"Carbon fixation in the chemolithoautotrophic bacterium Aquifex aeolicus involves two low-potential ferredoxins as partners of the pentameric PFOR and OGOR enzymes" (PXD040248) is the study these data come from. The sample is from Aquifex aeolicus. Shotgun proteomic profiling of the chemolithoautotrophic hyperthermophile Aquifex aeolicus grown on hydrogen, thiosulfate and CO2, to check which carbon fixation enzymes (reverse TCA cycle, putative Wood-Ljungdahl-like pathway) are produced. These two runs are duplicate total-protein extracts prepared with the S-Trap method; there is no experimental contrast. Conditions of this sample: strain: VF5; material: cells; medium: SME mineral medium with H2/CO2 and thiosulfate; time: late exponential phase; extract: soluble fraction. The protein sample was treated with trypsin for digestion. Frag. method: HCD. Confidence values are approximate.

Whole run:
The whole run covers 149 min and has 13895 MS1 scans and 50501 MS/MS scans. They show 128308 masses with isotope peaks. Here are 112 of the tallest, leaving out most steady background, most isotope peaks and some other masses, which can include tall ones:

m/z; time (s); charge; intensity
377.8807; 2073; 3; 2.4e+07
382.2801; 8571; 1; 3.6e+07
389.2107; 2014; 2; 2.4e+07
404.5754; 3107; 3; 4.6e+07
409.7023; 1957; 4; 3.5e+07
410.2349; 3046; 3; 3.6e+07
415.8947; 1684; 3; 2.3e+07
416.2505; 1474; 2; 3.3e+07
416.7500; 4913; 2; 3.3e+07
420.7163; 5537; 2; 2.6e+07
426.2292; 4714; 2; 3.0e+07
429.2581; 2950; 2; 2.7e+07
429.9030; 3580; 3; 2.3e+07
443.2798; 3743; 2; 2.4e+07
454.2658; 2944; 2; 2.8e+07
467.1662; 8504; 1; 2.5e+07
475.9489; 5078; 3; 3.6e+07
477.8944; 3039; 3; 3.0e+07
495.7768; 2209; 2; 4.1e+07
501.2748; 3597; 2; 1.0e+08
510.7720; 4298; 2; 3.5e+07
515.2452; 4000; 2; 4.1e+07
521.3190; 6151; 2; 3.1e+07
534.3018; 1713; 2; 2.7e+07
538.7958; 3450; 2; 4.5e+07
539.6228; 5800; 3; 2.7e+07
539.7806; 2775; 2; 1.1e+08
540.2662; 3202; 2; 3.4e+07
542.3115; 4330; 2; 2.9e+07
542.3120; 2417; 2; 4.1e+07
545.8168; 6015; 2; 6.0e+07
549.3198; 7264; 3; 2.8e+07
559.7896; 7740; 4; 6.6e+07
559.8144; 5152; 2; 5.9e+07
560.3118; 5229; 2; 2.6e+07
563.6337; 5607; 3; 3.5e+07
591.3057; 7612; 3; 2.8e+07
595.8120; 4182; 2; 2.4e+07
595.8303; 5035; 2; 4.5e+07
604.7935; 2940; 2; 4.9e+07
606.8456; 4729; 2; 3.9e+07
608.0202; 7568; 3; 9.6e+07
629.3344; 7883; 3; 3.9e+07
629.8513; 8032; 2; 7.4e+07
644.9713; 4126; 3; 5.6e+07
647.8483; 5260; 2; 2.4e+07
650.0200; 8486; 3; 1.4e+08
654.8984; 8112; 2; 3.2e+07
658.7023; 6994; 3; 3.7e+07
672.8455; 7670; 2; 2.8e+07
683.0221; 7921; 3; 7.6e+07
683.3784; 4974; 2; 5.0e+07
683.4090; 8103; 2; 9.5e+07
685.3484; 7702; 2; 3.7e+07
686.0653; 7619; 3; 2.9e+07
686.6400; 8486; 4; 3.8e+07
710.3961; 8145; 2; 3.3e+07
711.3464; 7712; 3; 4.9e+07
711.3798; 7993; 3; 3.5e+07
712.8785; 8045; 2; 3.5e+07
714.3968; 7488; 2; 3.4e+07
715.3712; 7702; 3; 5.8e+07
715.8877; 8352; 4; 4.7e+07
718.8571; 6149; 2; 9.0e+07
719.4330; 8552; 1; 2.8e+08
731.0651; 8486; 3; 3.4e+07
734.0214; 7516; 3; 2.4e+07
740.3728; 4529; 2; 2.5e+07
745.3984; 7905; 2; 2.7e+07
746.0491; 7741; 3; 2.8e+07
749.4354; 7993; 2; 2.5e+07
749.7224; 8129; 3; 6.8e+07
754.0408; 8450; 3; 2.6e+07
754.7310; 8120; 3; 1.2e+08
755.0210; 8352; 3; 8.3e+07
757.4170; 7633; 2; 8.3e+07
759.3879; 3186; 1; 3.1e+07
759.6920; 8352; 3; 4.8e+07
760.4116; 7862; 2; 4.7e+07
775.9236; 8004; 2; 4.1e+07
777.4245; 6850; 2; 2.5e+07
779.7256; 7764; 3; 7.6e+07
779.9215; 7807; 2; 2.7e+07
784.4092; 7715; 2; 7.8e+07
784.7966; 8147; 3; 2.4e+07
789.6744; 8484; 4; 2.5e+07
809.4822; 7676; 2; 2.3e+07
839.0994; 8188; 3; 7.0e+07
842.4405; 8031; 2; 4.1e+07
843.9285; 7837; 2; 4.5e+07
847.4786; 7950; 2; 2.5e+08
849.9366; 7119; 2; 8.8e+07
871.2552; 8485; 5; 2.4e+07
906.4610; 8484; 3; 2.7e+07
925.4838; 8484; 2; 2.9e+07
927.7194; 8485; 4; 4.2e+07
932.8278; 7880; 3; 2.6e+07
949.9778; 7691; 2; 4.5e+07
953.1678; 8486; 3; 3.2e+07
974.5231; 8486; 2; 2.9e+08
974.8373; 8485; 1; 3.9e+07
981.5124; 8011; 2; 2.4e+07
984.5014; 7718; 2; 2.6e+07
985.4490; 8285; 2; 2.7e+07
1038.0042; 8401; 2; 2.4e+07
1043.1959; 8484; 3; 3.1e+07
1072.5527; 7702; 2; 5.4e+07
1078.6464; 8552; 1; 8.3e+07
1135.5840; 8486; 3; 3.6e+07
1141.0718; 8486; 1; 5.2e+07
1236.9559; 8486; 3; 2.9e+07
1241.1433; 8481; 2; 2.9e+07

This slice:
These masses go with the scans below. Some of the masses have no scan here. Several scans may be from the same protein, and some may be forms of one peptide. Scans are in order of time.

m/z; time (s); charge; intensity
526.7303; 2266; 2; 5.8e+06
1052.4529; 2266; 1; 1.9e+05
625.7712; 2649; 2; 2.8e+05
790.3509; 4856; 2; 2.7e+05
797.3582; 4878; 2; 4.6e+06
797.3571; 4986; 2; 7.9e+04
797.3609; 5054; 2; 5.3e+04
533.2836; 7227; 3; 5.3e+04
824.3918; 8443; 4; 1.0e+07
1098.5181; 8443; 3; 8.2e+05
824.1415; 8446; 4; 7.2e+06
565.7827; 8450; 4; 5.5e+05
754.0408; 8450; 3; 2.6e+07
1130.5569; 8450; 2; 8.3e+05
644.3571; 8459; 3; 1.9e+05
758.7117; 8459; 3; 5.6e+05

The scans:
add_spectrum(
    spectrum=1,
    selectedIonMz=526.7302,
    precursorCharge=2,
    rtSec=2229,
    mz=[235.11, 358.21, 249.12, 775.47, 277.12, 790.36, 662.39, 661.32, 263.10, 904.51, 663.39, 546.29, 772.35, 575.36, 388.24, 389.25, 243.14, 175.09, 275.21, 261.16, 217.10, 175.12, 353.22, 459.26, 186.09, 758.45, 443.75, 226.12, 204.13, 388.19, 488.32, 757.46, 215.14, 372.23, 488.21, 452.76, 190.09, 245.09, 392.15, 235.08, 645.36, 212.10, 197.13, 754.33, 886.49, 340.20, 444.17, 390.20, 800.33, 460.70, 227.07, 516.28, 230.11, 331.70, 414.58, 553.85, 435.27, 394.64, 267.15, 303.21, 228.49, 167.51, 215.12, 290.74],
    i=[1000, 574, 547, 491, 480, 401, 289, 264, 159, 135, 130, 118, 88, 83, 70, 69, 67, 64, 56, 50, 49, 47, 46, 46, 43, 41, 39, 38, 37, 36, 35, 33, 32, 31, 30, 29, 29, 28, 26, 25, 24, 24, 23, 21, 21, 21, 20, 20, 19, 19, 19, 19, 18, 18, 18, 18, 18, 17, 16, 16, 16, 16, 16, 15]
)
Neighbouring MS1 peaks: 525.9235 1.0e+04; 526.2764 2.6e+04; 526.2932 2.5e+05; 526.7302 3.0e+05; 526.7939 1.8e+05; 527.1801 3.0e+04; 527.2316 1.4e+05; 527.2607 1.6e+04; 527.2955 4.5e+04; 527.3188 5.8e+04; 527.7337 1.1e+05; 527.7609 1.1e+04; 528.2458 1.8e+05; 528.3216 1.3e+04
Peptide candidates:
1. DFEDSTPGGK, 99%
Peak identities: {"204.13": "y2", "212.10": "internal PGG", "235.11": "a2", "243.14": "y3-H2O", "245.09": "b2-H2O", "261.16": "y3", "263.10": "b2", "340.20": "y4-H2O", "358.21": "y4", "392.15": "b3", "459.26": "y5", "546.29": "y6", "661.32": "y7", "772.35": "y8-H2O", "790.36": "y8"}
Another precursor seems to contribute: FELSSVNKK (2+), giving y2 275.21, b2 277.12, y3 389.25, b3 390.20, y4 488.32, y5 575.36, y7 775.47, y8 904.51

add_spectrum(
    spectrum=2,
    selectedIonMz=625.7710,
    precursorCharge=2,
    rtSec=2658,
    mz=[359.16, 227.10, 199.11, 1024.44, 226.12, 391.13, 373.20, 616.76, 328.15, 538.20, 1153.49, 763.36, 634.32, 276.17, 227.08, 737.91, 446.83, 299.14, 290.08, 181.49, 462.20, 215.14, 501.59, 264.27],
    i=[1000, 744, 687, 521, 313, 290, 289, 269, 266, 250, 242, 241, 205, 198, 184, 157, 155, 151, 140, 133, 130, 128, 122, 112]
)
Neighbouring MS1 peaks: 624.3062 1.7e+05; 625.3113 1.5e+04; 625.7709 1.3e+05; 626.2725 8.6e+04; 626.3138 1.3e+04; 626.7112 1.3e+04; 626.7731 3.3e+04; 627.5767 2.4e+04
Peptide candidates:
1. PETC(cam)EFKPQD, 99%
Peak identities: {"199.11": "a2", "226.12": "internal PQ", "227.10": "b2", "276.17": "internal FK", "290.08": "internal C(cam)E", "328.15": "b3", "359.16": "y3", "391.13": "internal ETC(cam)", "462.20": "y7^2", "538.20": "internal TC(cam)EF", "616.76": "precursor-H2O^2", "634.32": "y5", "763.36": "y6", "1024.44": "y8", "1153.49": "y9"}

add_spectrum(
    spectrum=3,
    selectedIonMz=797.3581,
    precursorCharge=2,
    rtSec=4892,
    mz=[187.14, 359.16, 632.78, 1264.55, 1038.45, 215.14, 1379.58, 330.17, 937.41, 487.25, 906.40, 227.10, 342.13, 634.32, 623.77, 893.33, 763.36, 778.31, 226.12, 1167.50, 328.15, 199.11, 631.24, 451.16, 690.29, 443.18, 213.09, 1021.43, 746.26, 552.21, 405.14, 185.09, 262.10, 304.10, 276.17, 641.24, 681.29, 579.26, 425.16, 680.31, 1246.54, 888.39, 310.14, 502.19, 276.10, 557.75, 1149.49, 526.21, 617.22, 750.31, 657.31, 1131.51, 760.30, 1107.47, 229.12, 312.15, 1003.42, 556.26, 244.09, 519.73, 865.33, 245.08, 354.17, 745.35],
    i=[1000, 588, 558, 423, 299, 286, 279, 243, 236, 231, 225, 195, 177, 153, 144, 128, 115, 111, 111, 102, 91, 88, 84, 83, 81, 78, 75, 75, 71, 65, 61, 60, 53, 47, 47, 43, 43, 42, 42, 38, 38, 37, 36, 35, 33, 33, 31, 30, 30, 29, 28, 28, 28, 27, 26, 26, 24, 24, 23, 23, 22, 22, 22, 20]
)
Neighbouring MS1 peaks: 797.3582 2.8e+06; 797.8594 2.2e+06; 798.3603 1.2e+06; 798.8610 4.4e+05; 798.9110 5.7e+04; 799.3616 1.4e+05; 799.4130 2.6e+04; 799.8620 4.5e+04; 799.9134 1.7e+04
Against scan 2, this peptide measures about 343.17 Da heavier. Shared peaks include that scan's y3, y5 and y6.
Peptide candidates:
1. TIDPETC(pam)EFKPQD, 90%
Peak identities: {"185.09": "internal DP-CO", "187.14": "a2", "199.11": "internal PE-CO", "213.09": "internal DP", "215.14": "b2", "226.12": "internal PQ", "227.10": "internal PE", "229.12": "internal ID", "244.09": "y2-H2O", "245.08": "y2-NH3", "262.10": "y2", "276.10": "internal TC(pam)", "276.17": "internal FK", "304.10": "internal C(pam)E", "310.14": "internal PET-H2O", "312.15": "b3-H2O", "328.15": "internal PET", "330.17": "b3", "342.13": "y3-NH3", "359.16": "y3", "405.14": "internal ETC(pam)", "443.18": "internal DPET", "451.16": "internal C(pam)EF", "487.25": "y4", "502.19": "internal PETC(pam)", "519.73": "y8^2", "552.21": "internal TC(pam)EF", "556.26": "b5", "579.26": "internal C(pam)EFK", "623.77": "y10-H2O^2", "631.24": "internal PETC(pam)E", "632.78": "y10^2", "634.32": "y5", "657.31": "b6", "681.29": "y11-H2O^2", "690.29": "y11^2", "745.35": "y6-H2O", "763.36": "y6", "778.31": "internal PETC(pam)EF", "937.41": "y7", "1021.43": "y8-NH3", "1038.45": "y8", "1107.47": "b9", "1149.49": "y9-H2O", "1167.50": "y9", "1246.54": "y10-H2O", "1264.55": "y10", "1379.58": "y11"}

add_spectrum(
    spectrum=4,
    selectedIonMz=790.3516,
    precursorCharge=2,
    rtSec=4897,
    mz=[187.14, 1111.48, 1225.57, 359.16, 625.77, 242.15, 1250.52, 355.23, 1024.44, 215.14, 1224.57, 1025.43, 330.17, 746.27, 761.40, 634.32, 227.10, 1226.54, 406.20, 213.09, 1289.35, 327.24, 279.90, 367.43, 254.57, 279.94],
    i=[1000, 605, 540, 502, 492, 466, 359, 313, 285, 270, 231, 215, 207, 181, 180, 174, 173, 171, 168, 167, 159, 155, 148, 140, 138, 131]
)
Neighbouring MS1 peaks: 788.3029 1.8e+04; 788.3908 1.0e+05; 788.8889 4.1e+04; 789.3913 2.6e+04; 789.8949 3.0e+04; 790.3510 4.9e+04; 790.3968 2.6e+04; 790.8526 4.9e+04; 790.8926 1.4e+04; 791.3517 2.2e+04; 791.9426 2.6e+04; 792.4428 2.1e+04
Relative to scan 3, the neutral mass is about 14.01 Da lighter. The peaks in common include scan 3's b2, b3, y3 and y5. Shifted by that mass, divided by the ion's charge: scan 3's y8 to 1024.44, y10 to 1250.52, y10^2 to 625.77.
Peptide candidates:
1. TIDPETC(cam)EFKPQD, 90%
Peak identities: {"187.14": "a2", "213.09": "internal DP", "215.14": "b2", "227.10": "internal PE", "330.17": "b3", "359.16": "y3", "625.77": "y10^2", "634.32": "y5", "1024.44": "y8", "1250.52": "y10"}

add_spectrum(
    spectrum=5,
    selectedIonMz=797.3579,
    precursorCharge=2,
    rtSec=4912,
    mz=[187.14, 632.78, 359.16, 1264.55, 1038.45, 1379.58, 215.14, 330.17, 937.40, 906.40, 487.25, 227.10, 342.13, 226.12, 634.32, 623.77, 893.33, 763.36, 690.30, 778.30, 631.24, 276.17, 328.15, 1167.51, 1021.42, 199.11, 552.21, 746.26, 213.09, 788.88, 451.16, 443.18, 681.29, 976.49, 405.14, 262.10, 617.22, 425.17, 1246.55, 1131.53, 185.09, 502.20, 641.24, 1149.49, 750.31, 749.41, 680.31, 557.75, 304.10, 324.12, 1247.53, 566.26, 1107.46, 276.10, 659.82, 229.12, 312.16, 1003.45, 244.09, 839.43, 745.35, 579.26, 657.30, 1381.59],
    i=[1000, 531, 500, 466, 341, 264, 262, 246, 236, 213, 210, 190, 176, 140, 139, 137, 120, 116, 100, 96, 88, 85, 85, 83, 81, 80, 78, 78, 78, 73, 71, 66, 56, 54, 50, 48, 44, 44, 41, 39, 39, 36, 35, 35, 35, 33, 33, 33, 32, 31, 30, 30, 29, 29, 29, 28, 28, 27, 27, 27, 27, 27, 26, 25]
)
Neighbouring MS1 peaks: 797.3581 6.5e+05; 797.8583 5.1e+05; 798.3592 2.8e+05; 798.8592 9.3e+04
The same precursor as scan 3 and at about the same time. Recurring here: that scan's y6, y7, y8, y9, y10, y10^2, y11 and y11^2.
Peptide candidates:
1. TIDPETC(pam)EFKPQD, 90%
Peak identities: {"185.09": "internal DP-CO", "187.14": "a2", "199.11": "internal PE-CO", "213.09": "internal DP", "215.14": "b2", "226.12": "internal PQ", "227.10": "internal PE", "229.12": "internal ID", "244.09": "y2-H2O", "262.10": "y2", "276.10": "internal TC(pam)", "276.17": "internal FK", "304.10": "internal C(pam)E", "312.16": "b3-H2O", "328.15": "internal PET", "330.17": "b3", "342.13": "y3-NH3", "359.16": "y3", "405.14": "internal ETC(pam)", "443.18": "internal DPET", "451.16": "internal C(pam)EF", "487.25": "y4", "502.20": "internal PETC(pam)", "552.21": "internal TC(pam)EF", "579.26": "internal C(pam)EFK", "623.77": "y10-H2O^2", "631.24": "internal PETC(pam)E", "632.78": "y10^2", "634.32": "y5", "657.30": "b6", "681.29": "y11-H2O^2", "690.30": "y11^2", "745.35": "y6-H2O", "763.36": "y6", "778.30": "internal PETC(pam)EF", "937.40": "y7", "1038.45": "y8", "1107.46": "b9", "1149.49": "y9-H2O", "1167.51": "y9", "1246.55": "y10-H2O", "1247.53": "y10-NH3", "1264.55": "y10", "1379.58": "y11"}

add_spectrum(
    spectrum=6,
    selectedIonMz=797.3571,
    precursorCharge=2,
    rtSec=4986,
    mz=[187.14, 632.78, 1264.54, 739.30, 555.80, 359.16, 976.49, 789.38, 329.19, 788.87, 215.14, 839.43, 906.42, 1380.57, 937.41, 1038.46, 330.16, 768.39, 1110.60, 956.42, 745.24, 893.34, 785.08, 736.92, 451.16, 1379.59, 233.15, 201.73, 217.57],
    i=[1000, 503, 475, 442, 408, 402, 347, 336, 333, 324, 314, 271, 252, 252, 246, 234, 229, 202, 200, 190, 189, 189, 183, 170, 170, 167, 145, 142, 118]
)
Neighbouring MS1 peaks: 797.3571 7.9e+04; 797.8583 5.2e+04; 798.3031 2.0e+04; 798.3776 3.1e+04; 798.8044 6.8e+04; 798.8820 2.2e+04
Peptide candidates:
1. TIDPETC(cam)E(me)FKPQD, 30%
2. TIDPETC(cam)EFK(me)PQD, 10%
Same sequence; the site is what is uncertain.
Peak identities for the leading candidate: {"187.14": "a2", "215.14": "b2", "330.16": "b3", "359.16": "y3", "632.78": "y10^2", "937.41": "y7", "1038.46": "y8", "1264.54": "y10", "1379.59": "y11"}

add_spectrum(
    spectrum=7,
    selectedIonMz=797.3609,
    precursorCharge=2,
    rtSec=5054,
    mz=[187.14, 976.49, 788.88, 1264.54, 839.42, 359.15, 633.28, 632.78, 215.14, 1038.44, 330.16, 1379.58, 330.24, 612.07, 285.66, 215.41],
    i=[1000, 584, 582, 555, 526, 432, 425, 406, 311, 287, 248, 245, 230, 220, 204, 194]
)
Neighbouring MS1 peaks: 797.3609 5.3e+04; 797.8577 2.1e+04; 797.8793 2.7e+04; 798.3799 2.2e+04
Peptide candidates:
1. TIDPETC(cam)E(me)FKPQD, 30%
2. TIDPETC(cam)EFK(me)PQD, 5%
Same sequence; the site is what is uncertain.
Peak identities for the leading candidate: {"187.14": "a2", "215.14": "b2", "330.16": "b3", "359.15": "y3", "632.78": "y10^2", "633.28": "y10^2+i", "1038.44": "y8", "1264.54": "y10", "1379.58": "y11"}

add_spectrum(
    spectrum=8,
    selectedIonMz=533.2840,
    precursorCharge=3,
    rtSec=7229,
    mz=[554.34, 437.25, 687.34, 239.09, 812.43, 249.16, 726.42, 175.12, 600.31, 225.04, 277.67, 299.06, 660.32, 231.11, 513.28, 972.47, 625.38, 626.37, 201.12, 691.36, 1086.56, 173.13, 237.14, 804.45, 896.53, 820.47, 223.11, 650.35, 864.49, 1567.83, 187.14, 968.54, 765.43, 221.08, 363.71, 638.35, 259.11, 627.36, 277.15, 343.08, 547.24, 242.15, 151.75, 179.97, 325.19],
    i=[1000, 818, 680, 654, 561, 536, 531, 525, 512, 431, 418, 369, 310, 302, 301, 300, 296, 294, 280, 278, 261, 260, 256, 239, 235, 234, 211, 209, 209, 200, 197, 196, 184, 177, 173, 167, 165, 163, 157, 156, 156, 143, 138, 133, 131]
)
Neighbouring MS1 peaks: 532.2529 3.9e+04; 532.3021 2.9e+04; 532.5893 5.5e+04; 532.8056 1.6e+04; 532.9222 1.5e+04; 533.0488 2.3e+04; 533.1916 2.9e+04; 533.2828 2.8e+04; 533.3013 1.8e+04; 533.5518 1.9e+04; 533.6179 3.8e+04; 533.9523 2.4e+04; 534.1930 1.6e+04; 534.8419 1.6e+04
Peptide candidates:
1. LYVHIADVSYYVR, 99%
Peak identities: {"175.12": "y1", "249.16": "a2", "277.15": "b2", "437.25": "y3", "513.28": "b4", "600.31": "y4", "626.37": "b5", "687.34": "y5", "812.43": "b7", "972.47": "y8"}
Another precursor seems to contribute: EVDKPVFAYIAGITAPPGKR (4+), giving y5 554.34, y6 625.38, y7 726.42, y9 896.53

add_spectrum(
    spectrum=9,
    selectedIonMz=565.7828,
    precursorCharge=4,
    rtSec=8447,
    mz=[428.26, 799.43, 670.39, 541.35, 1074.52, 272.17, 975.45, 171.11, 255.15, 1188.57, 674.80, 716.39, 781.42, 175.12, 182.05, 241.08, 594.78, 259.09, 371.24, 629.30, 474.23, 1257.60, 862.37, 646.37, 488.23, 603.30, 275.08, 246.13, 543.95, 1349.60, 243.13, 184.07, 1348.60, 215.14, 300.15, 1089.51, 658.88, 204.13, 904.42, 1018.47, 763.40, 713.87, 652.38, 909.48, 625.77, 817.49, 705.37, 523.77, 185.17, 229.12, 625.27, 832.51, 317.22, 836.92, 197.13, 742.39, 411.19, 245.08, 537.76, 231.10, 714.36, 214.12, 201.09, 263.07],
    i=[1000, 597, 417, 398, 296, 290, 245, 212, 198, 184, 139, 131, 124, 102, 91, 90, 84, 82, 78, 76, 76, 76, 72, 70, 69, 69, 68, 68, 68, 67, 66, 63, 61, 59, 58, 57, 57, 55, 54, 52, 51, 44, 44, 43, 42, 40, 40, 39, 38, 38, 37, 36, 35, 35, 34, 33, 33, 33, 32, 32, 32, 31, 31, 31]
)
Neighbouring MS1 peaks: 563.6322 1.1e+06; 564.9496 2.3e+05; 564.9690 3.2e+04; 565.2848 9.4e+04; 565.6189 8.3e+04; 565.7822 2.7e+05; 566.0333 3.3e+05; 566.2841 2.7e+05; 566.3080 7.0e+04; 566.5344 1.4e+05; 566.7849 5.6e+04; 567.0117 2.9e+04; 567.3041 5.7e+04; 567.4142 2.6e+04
Peptide candidates:
1. VAEFYHDLVNC(cam)IEELGVPR, 99%
Peak identities: {"171.11": "b2", "175.12": "y1", "197.13": "internal VP", "201.09": "internal AE", "214.12": "internal VN", "215.14": "internal IE-CO", "229.12": "internal DL", "231.10": "internal EE-CO", "241.08": "internal EE-H2O", "243.13": "internal IE", "255.15": "y2-NH3", "259.09": "internal EE", "272.17": "y2", "275.08": "internal NC(cam)", "300.15": "b3", "371.24": "y3", "428.26": "y4", "488.23": "b8^2", "537.76": "b9^2", "541.35": "y5", "594.78": "b10^2", "652.38": "y6-H2O", "670.39": "y6", "674.80": "b11^2", "781.42": "y7-H2O", "799.43": "y7", "862.37": "b7", "975.45": "b8", "1074.52": "b9", "1188.57": "b10", "1348.60": "b11", "1349.60": "b11+i"}

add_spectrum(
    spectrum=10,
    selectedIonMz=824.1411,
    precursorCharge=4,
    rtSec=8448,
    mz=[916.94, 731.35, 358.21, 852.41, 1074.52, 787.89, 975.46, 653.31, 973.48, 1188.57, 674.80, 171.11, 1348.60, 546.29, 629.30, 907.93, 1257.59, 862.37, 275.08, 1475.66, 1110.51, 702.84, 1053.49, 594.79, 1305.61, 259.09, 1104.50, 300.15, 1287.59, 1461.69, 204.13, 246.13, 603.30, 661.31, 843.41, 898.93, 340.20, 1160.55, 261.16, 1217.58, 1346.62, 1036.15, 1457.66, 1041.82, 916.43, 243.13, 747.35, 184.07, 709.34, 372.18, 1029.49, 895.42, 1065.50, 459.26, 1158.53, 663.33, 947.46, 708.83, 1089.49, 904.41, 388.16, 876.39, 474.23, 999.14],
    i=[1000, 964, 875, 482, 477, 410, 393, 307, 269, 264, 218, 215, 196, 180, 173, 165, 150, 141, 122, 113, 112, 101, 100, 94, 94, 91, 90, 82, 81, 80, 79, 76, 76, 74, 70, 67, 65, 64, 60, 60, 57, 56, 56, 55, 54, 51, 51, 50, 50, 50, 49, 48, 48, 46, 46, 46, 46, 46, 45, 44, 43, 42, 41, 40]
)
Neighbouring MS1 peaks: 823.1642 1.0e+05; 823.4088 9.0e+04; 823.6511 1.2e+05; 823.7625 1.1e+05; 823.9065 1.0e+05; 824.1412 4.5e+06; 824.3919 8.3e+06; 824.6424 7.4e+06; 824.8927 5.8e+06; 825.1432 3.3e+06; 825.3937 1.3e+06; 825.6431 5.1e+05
Against scan 9, the neutral mass is about 1033.43 Da heavier. Shared peaks include scan 9's b3, b7, b8, b9, b10, b10^2, b11 and b11^2. Shifted by that mass: scan 9's y2 to 1305.61 (y12 here).
Peptide candidates:
1. VAEFYHDLVNC(cam)IEELGVPRDFEDSTPGGK, 99%
Peak identities: {"171.11": "b2", "204.13": "y2", "243.13": "internal IE", "259.09": "internal EE", "261.16": "y3", "275.08": "internal NC(cam)", "300.15": "b3", "340.20": "y4-H2O", "358.21": "y4", "372.18": "internal IEE", "388.16": "internal NC(cam)I", "459.26": "y5", "546.29": "y6", "594.79": "b10^2", "653.31": "y12^2", "661.31": "y7", "674.80": "b11^2", "702.84": "y13^2", "731.35": "b12^2", "747.35": "b6", "787.89": "y15^2", "843.41": "y16-H2O^2", "852.41": "y16^2", "862.37": "b7", "895.42": "y24^3", "907.93": "b15-H2O^2", "916.94": "b15^2", "947.46": "a8", "973.48": "y18^2", "975.46": "b8", "1041.82": "y27^3", "1053.49": "y19^2", "1065.50": "y28^3", "1074.52": "b9", "1110.51": "y20^2", "1188.57": "b10", "1287.59": "y12-H2O", "1305.61": "y12", "1348.60": "b11", "1461.69": "b12"}

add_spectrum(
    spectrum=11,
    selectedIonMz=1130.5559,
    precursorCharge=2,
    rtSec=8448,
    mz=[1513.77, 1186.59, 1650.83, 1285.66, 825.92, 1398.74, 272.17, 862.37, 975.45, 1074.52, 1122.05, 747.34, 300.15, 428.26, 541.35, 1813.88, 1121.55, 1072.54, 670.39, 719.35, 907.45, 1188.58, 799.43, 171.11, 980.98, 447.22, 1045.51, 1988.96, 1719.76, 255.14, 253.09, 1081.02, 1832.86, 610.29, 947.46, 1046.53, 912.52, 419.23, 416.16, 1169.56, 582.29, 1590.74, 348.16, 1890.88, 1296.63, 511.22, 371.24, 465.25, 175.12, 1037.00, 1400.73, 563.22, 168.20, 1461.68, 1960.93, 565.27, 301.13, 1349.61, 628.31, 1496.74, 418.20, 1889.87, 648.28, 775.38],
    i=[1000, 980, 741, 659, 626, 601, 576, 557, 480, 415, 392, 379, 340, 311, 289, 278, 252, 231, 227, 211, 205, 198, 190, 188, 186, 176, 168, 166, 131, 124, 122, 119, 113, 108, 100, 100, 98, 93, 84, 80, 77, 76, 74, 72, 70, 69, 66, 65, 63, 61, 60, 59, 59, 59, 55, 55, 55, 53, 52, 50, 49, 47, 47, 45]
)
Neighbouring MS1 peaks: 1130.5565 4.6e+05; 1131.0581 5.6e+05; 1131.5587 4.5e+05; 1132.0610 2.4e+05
Same neutral mass as scan 9, at another charge and at about the same time. Recurring here: that scan's b9, y1, y2, y3, y4, y5, y6 and y7.
Peptide candidates:
1. VAEFYHDLVNC(cam)IEELGVPR, 99%
Peak identities: {"171.11": "b2", "175.12": "y1", "253.09": "internal HD", "255.14": "y2-NH3", "272.17": "y2", "300.15": "b3", "301.13": "internal YH", "348.16": "internal AEF", "371.24": "y3", "416.16": "internal YHD", "419.23": "a4", "428.26": "y4", "447.22": "b4", "465.25": "internal HDLV", "511.22": "internal AEFY", "541.35": "y5", "563.22": "internal FYHD", "582.29": "a5", "610.29": "b5", "670.39": "y6", "719.35": "a6", "747.34": "b6", "799.43": "y7", "825.92": "y14^2", "862.37": "b7", "907.45": "y15^2", "912.52": "y8", "947.46": "a8", "975.45": "b8", "980.98": "y16^2", "1045.51": "y17^2", "1046.53": "a9", "1072.54": "y9", "1074.52": "b9", "1081.02": "y18^2", "1121.55": "precursor-H2O^2", "1122.05": "precursor-NH3^2", "1169.56": "y10-NH3", "1186.59": "y10", "1285.66": "y11", "1398.74": "y12", "1461.68": "b12", "1496.74": "y13-NH3", "1513.77": "y13", "1650.83": "y14", "1719.76": "b14", "1813.88": "y15", "1832.86": "b15", "1889.87": "b16", "1890.88": "b16+i"}

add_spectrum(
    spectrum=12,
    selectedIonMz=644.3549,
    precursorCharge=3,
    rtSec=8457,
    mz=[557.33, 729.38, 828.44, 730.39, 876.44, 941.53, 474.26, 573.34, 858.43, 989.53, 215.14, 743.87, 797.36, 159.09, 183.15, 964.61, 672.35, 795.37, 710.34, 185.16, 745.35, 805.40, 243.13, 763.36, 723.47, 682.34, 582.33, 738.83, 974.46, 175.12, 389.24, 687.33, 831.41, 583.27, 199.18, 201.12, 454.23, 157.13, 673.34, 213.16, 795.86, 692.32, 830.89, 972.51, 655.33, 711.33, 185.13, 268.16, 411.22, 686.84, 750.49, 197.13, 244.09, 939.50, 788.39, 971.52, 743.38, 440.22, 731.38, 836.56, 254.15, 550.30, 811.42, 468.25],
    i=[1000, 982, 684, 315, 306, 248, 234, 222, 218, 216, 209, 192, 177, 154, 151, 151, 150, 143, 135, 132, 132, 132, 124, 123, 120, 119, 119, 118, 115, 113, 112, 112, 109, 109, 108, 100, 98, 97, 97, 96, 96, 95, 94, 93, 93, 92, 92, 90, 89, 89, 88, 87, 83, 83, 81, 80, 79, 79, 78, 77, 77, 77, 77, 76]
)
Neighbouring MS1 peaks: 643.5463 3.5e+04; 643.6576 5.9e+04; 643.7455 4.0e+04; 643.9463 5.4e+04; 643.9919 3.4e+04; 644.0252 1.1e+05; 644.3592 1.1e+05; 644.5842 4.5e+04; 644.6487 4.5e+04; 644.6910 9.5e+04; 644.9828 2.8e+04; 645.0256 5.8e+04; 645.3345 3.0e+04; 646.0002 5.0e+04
Peptide candidates:
1. LTYNEALALIVGDPALEK picked at isotope +1, 99%
Peak identities: {"157.13": "internal AL-CO", "185.13": "internal AL", "185.16": "internal IV-CO", "197.13": "b2-H2O", "213.16": "internal IV", "215.14": "b2", "243.13": "internal LE", "244.09": "internal NE", "389.24": "y3", "411.22": "internal PALE", "557.33": "y5", "655.33": "y6-NH3", "672.35": "y6", "692.32": "b6", "729.38": "y7", "805.40": "b7", "811.42": "y8-NH3", "828.44": "y8", "858.43": "b8-H2O", "876.44": "b8", "941.53": "y9", "971.52": "b9-H2O", "972.51": "b9-NH3", "989.53": "b9"}

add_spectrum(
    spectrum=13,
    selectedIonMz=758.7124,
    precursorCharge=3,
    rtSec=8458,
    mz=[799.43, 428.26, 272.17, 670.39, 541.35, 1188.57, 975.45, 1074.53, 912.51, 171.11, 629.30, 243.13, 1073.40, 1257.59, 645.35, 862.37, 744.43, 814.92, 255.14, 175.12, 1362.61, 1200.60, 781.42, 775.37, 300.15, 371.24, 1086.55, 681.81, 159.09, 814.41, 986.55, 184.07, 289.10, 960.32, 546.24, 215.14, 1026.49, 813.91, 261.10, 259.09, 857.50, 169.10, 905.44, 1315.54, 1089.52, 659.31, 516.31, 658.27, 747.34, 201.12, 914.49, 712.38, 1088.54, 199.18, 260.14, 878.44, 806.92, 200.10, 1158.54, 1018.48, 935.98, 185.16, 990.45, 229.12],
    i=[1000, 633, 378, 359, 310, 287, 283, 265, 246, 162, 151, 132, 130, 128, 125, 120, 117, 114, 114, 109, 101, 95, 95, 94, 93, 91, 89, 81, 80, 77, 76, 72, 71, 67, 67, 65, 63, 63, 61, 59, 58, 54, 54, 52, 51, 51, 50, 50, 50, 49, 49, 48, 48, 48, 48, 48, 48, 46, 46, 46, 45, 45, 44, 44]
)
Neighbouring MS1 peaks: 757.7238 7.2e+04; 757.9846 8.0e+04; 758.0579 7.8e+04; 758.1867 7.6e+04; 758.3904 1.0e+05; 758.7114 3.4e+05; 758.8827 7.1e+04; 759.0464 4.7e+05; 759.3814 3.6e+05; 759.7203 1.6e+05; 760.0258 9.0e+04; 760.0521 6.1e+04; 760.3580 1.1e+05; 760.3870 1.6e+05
Relative to scan 9, this peptide measures about 14.01 Da heavier. The peaks in common include scan 9's b10, y1, y2, y3, y4, y5, y6 and y7. Shifted by that mass, divided by the ion's charge: that scan's b11 to 1362.61, b11^2 to 681.81.
Peptide candidates:
1. VAEFYHDLVNC(pam)IEELGVPR, 90%
Peak identities: {"171.11": "b2", "175.12": "y1", "201.12": "internal DL-CO", "215.14": "internal IE-CO", "229.12": "internal DL", "243.13": "internal IE", "255.14": "y2-NH3", "259.09": "internal EE", "261.10": "internal NC(pam)-CO", "272.17": "y2", "289.10": "internal NC(pam)", "300.15": "b3", "371.24": "y3", "428.26": "y4", "541.35": "y5", "670.39": "y6", "681.81": "b11^2", "747.34": "b6", "781.42": "y7-H2O", "799.43": "y7", "862.37": "b7", "912.51": "y8", "975.45": "b8", "1086.55": "y9", "1188.57": "b10", "1200.60": "y10", "1362.61": "b11"}

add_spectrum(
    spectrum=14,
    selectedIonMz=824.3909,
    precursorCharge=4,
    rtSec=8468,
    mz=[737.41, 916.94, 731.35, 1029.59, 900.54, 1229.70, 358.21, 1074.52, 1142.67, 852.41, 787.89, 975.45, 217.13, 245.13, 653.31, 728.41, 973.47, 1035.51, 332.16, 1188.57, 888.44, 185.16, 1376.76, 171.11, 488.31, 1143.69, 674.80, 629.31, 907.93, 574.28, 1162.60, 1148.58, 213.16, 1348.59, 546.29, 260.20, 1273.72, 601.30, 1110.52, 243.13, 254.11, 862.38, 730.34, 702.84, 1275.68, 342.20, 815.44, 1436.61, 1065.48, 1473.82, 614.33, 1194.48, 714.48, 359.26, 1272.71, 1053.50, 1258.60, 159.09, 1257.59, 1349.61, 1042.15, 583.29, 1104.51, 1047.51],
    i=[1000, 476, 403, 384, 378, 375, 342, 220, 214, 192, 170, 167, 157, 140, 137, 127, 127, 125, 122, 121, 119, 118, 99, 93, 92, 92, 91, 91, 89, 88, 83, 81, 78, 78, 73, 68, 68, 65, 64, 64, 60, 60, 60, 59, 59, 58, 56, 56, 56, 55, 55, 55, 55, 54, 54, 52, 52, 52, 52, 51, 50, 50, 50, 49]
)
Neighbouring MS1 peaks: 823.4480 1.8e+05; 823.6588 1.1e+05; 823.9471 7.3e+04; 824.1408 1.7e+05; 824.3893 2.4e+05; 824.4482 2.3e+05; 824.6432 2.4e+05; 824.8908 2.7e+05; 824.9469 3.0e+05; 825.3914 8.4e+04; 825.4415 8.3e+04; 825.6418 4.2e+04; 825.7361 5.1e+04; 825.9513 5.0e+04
Peptide candidates:
1. VAEFYHDLVNC(cam)IEELGVPRDFEDSTPGGK picked at isotope +1, 99%
Peak identities: {"171.11": "b2", "358.21": "y4", "546.29": "y6", "653.31": "y12^2", "674.80": "b11^2", "702.84": "y13^2", "731.35": "b12^2", "787.89": "y15^2", "852.41": "y16^2", "862.38": "b7", "907.93": "b15-H2O^2", "916.94": "b15^2", "973.47": "y18^2", "975.45": "b8", "1053.50": "y19^2", "1065.48": "y28^3", "1074.52": "b9", "1110.52": "y20^2", "1188.57": "b10", "1348.59": "b11"}

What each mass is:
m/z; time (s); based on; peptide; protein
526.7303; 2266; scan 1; DFEDSTPGGK; sucD1
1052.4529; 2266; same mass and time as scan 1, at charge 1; DFEDSTPGGK; sucD1
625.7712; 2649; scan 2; PETC(cam)EFKPQD; sucD1
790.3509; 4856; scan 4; TIDPETC(cam)EFKPQD; sucD1
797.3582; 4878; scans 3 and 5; TIDPETC(pam)EFKPQD; sucD1
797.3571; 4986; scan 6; TIDPETC(cam)E(me)FKPQD (only a guess); sucD1, if the peptide is right
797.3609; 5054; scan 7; TIDPETC(cam)E(me)FKPQD (only a guess); sucD1, if the peptide is right
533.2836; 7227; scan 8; LYVHIADVSYYVR; rnr
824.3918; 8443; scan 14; VAEFYHDLVNC(cam)IEELGVPRDFEDSTPGGK picked at isotope +1; sucD1
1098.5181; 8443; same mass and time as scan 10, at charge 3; VAEFYHDLVNC(cam)IEELGVPRDFEDSTPGGK; sucD1
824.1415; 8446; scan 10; VAEFYHDLVNC(cam)IEELGVPRDFEDSTPGGK; sucD1
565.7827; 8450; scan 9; VAEFYHDLVNC(cam)IEELGVPR; sucD1
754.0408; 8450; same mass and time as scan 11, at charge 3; VAEFYHDLVNC(cam)IEELGVPR; sucD1
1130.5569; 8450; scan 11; VAEFYHDLVNC(cam)IEELGVPR; sucD1
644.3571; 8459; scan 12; LTYNEALALIVGDPALEK picked at isotope +1; rnr
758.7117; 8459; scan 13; VAEFYHDLVNC(pam)IEELGVPR; sucD1

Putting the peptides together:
- Scans 1, 2, 3, 4, 5, 9, 10, 11, 13 and 14: 5 peptides of Succinyl-CoA ligase alpha subunit (sucD1, O67729). These scans cover residues 321-349 and 356-368 of its 368 residues. Scans 6 and 7 may belong here too.
- Scans 8 and 12: 2 peptides of Ribonuclease R (rnr, O67834). These scans cover residues 275-287 and 361-378 of its 705 residues.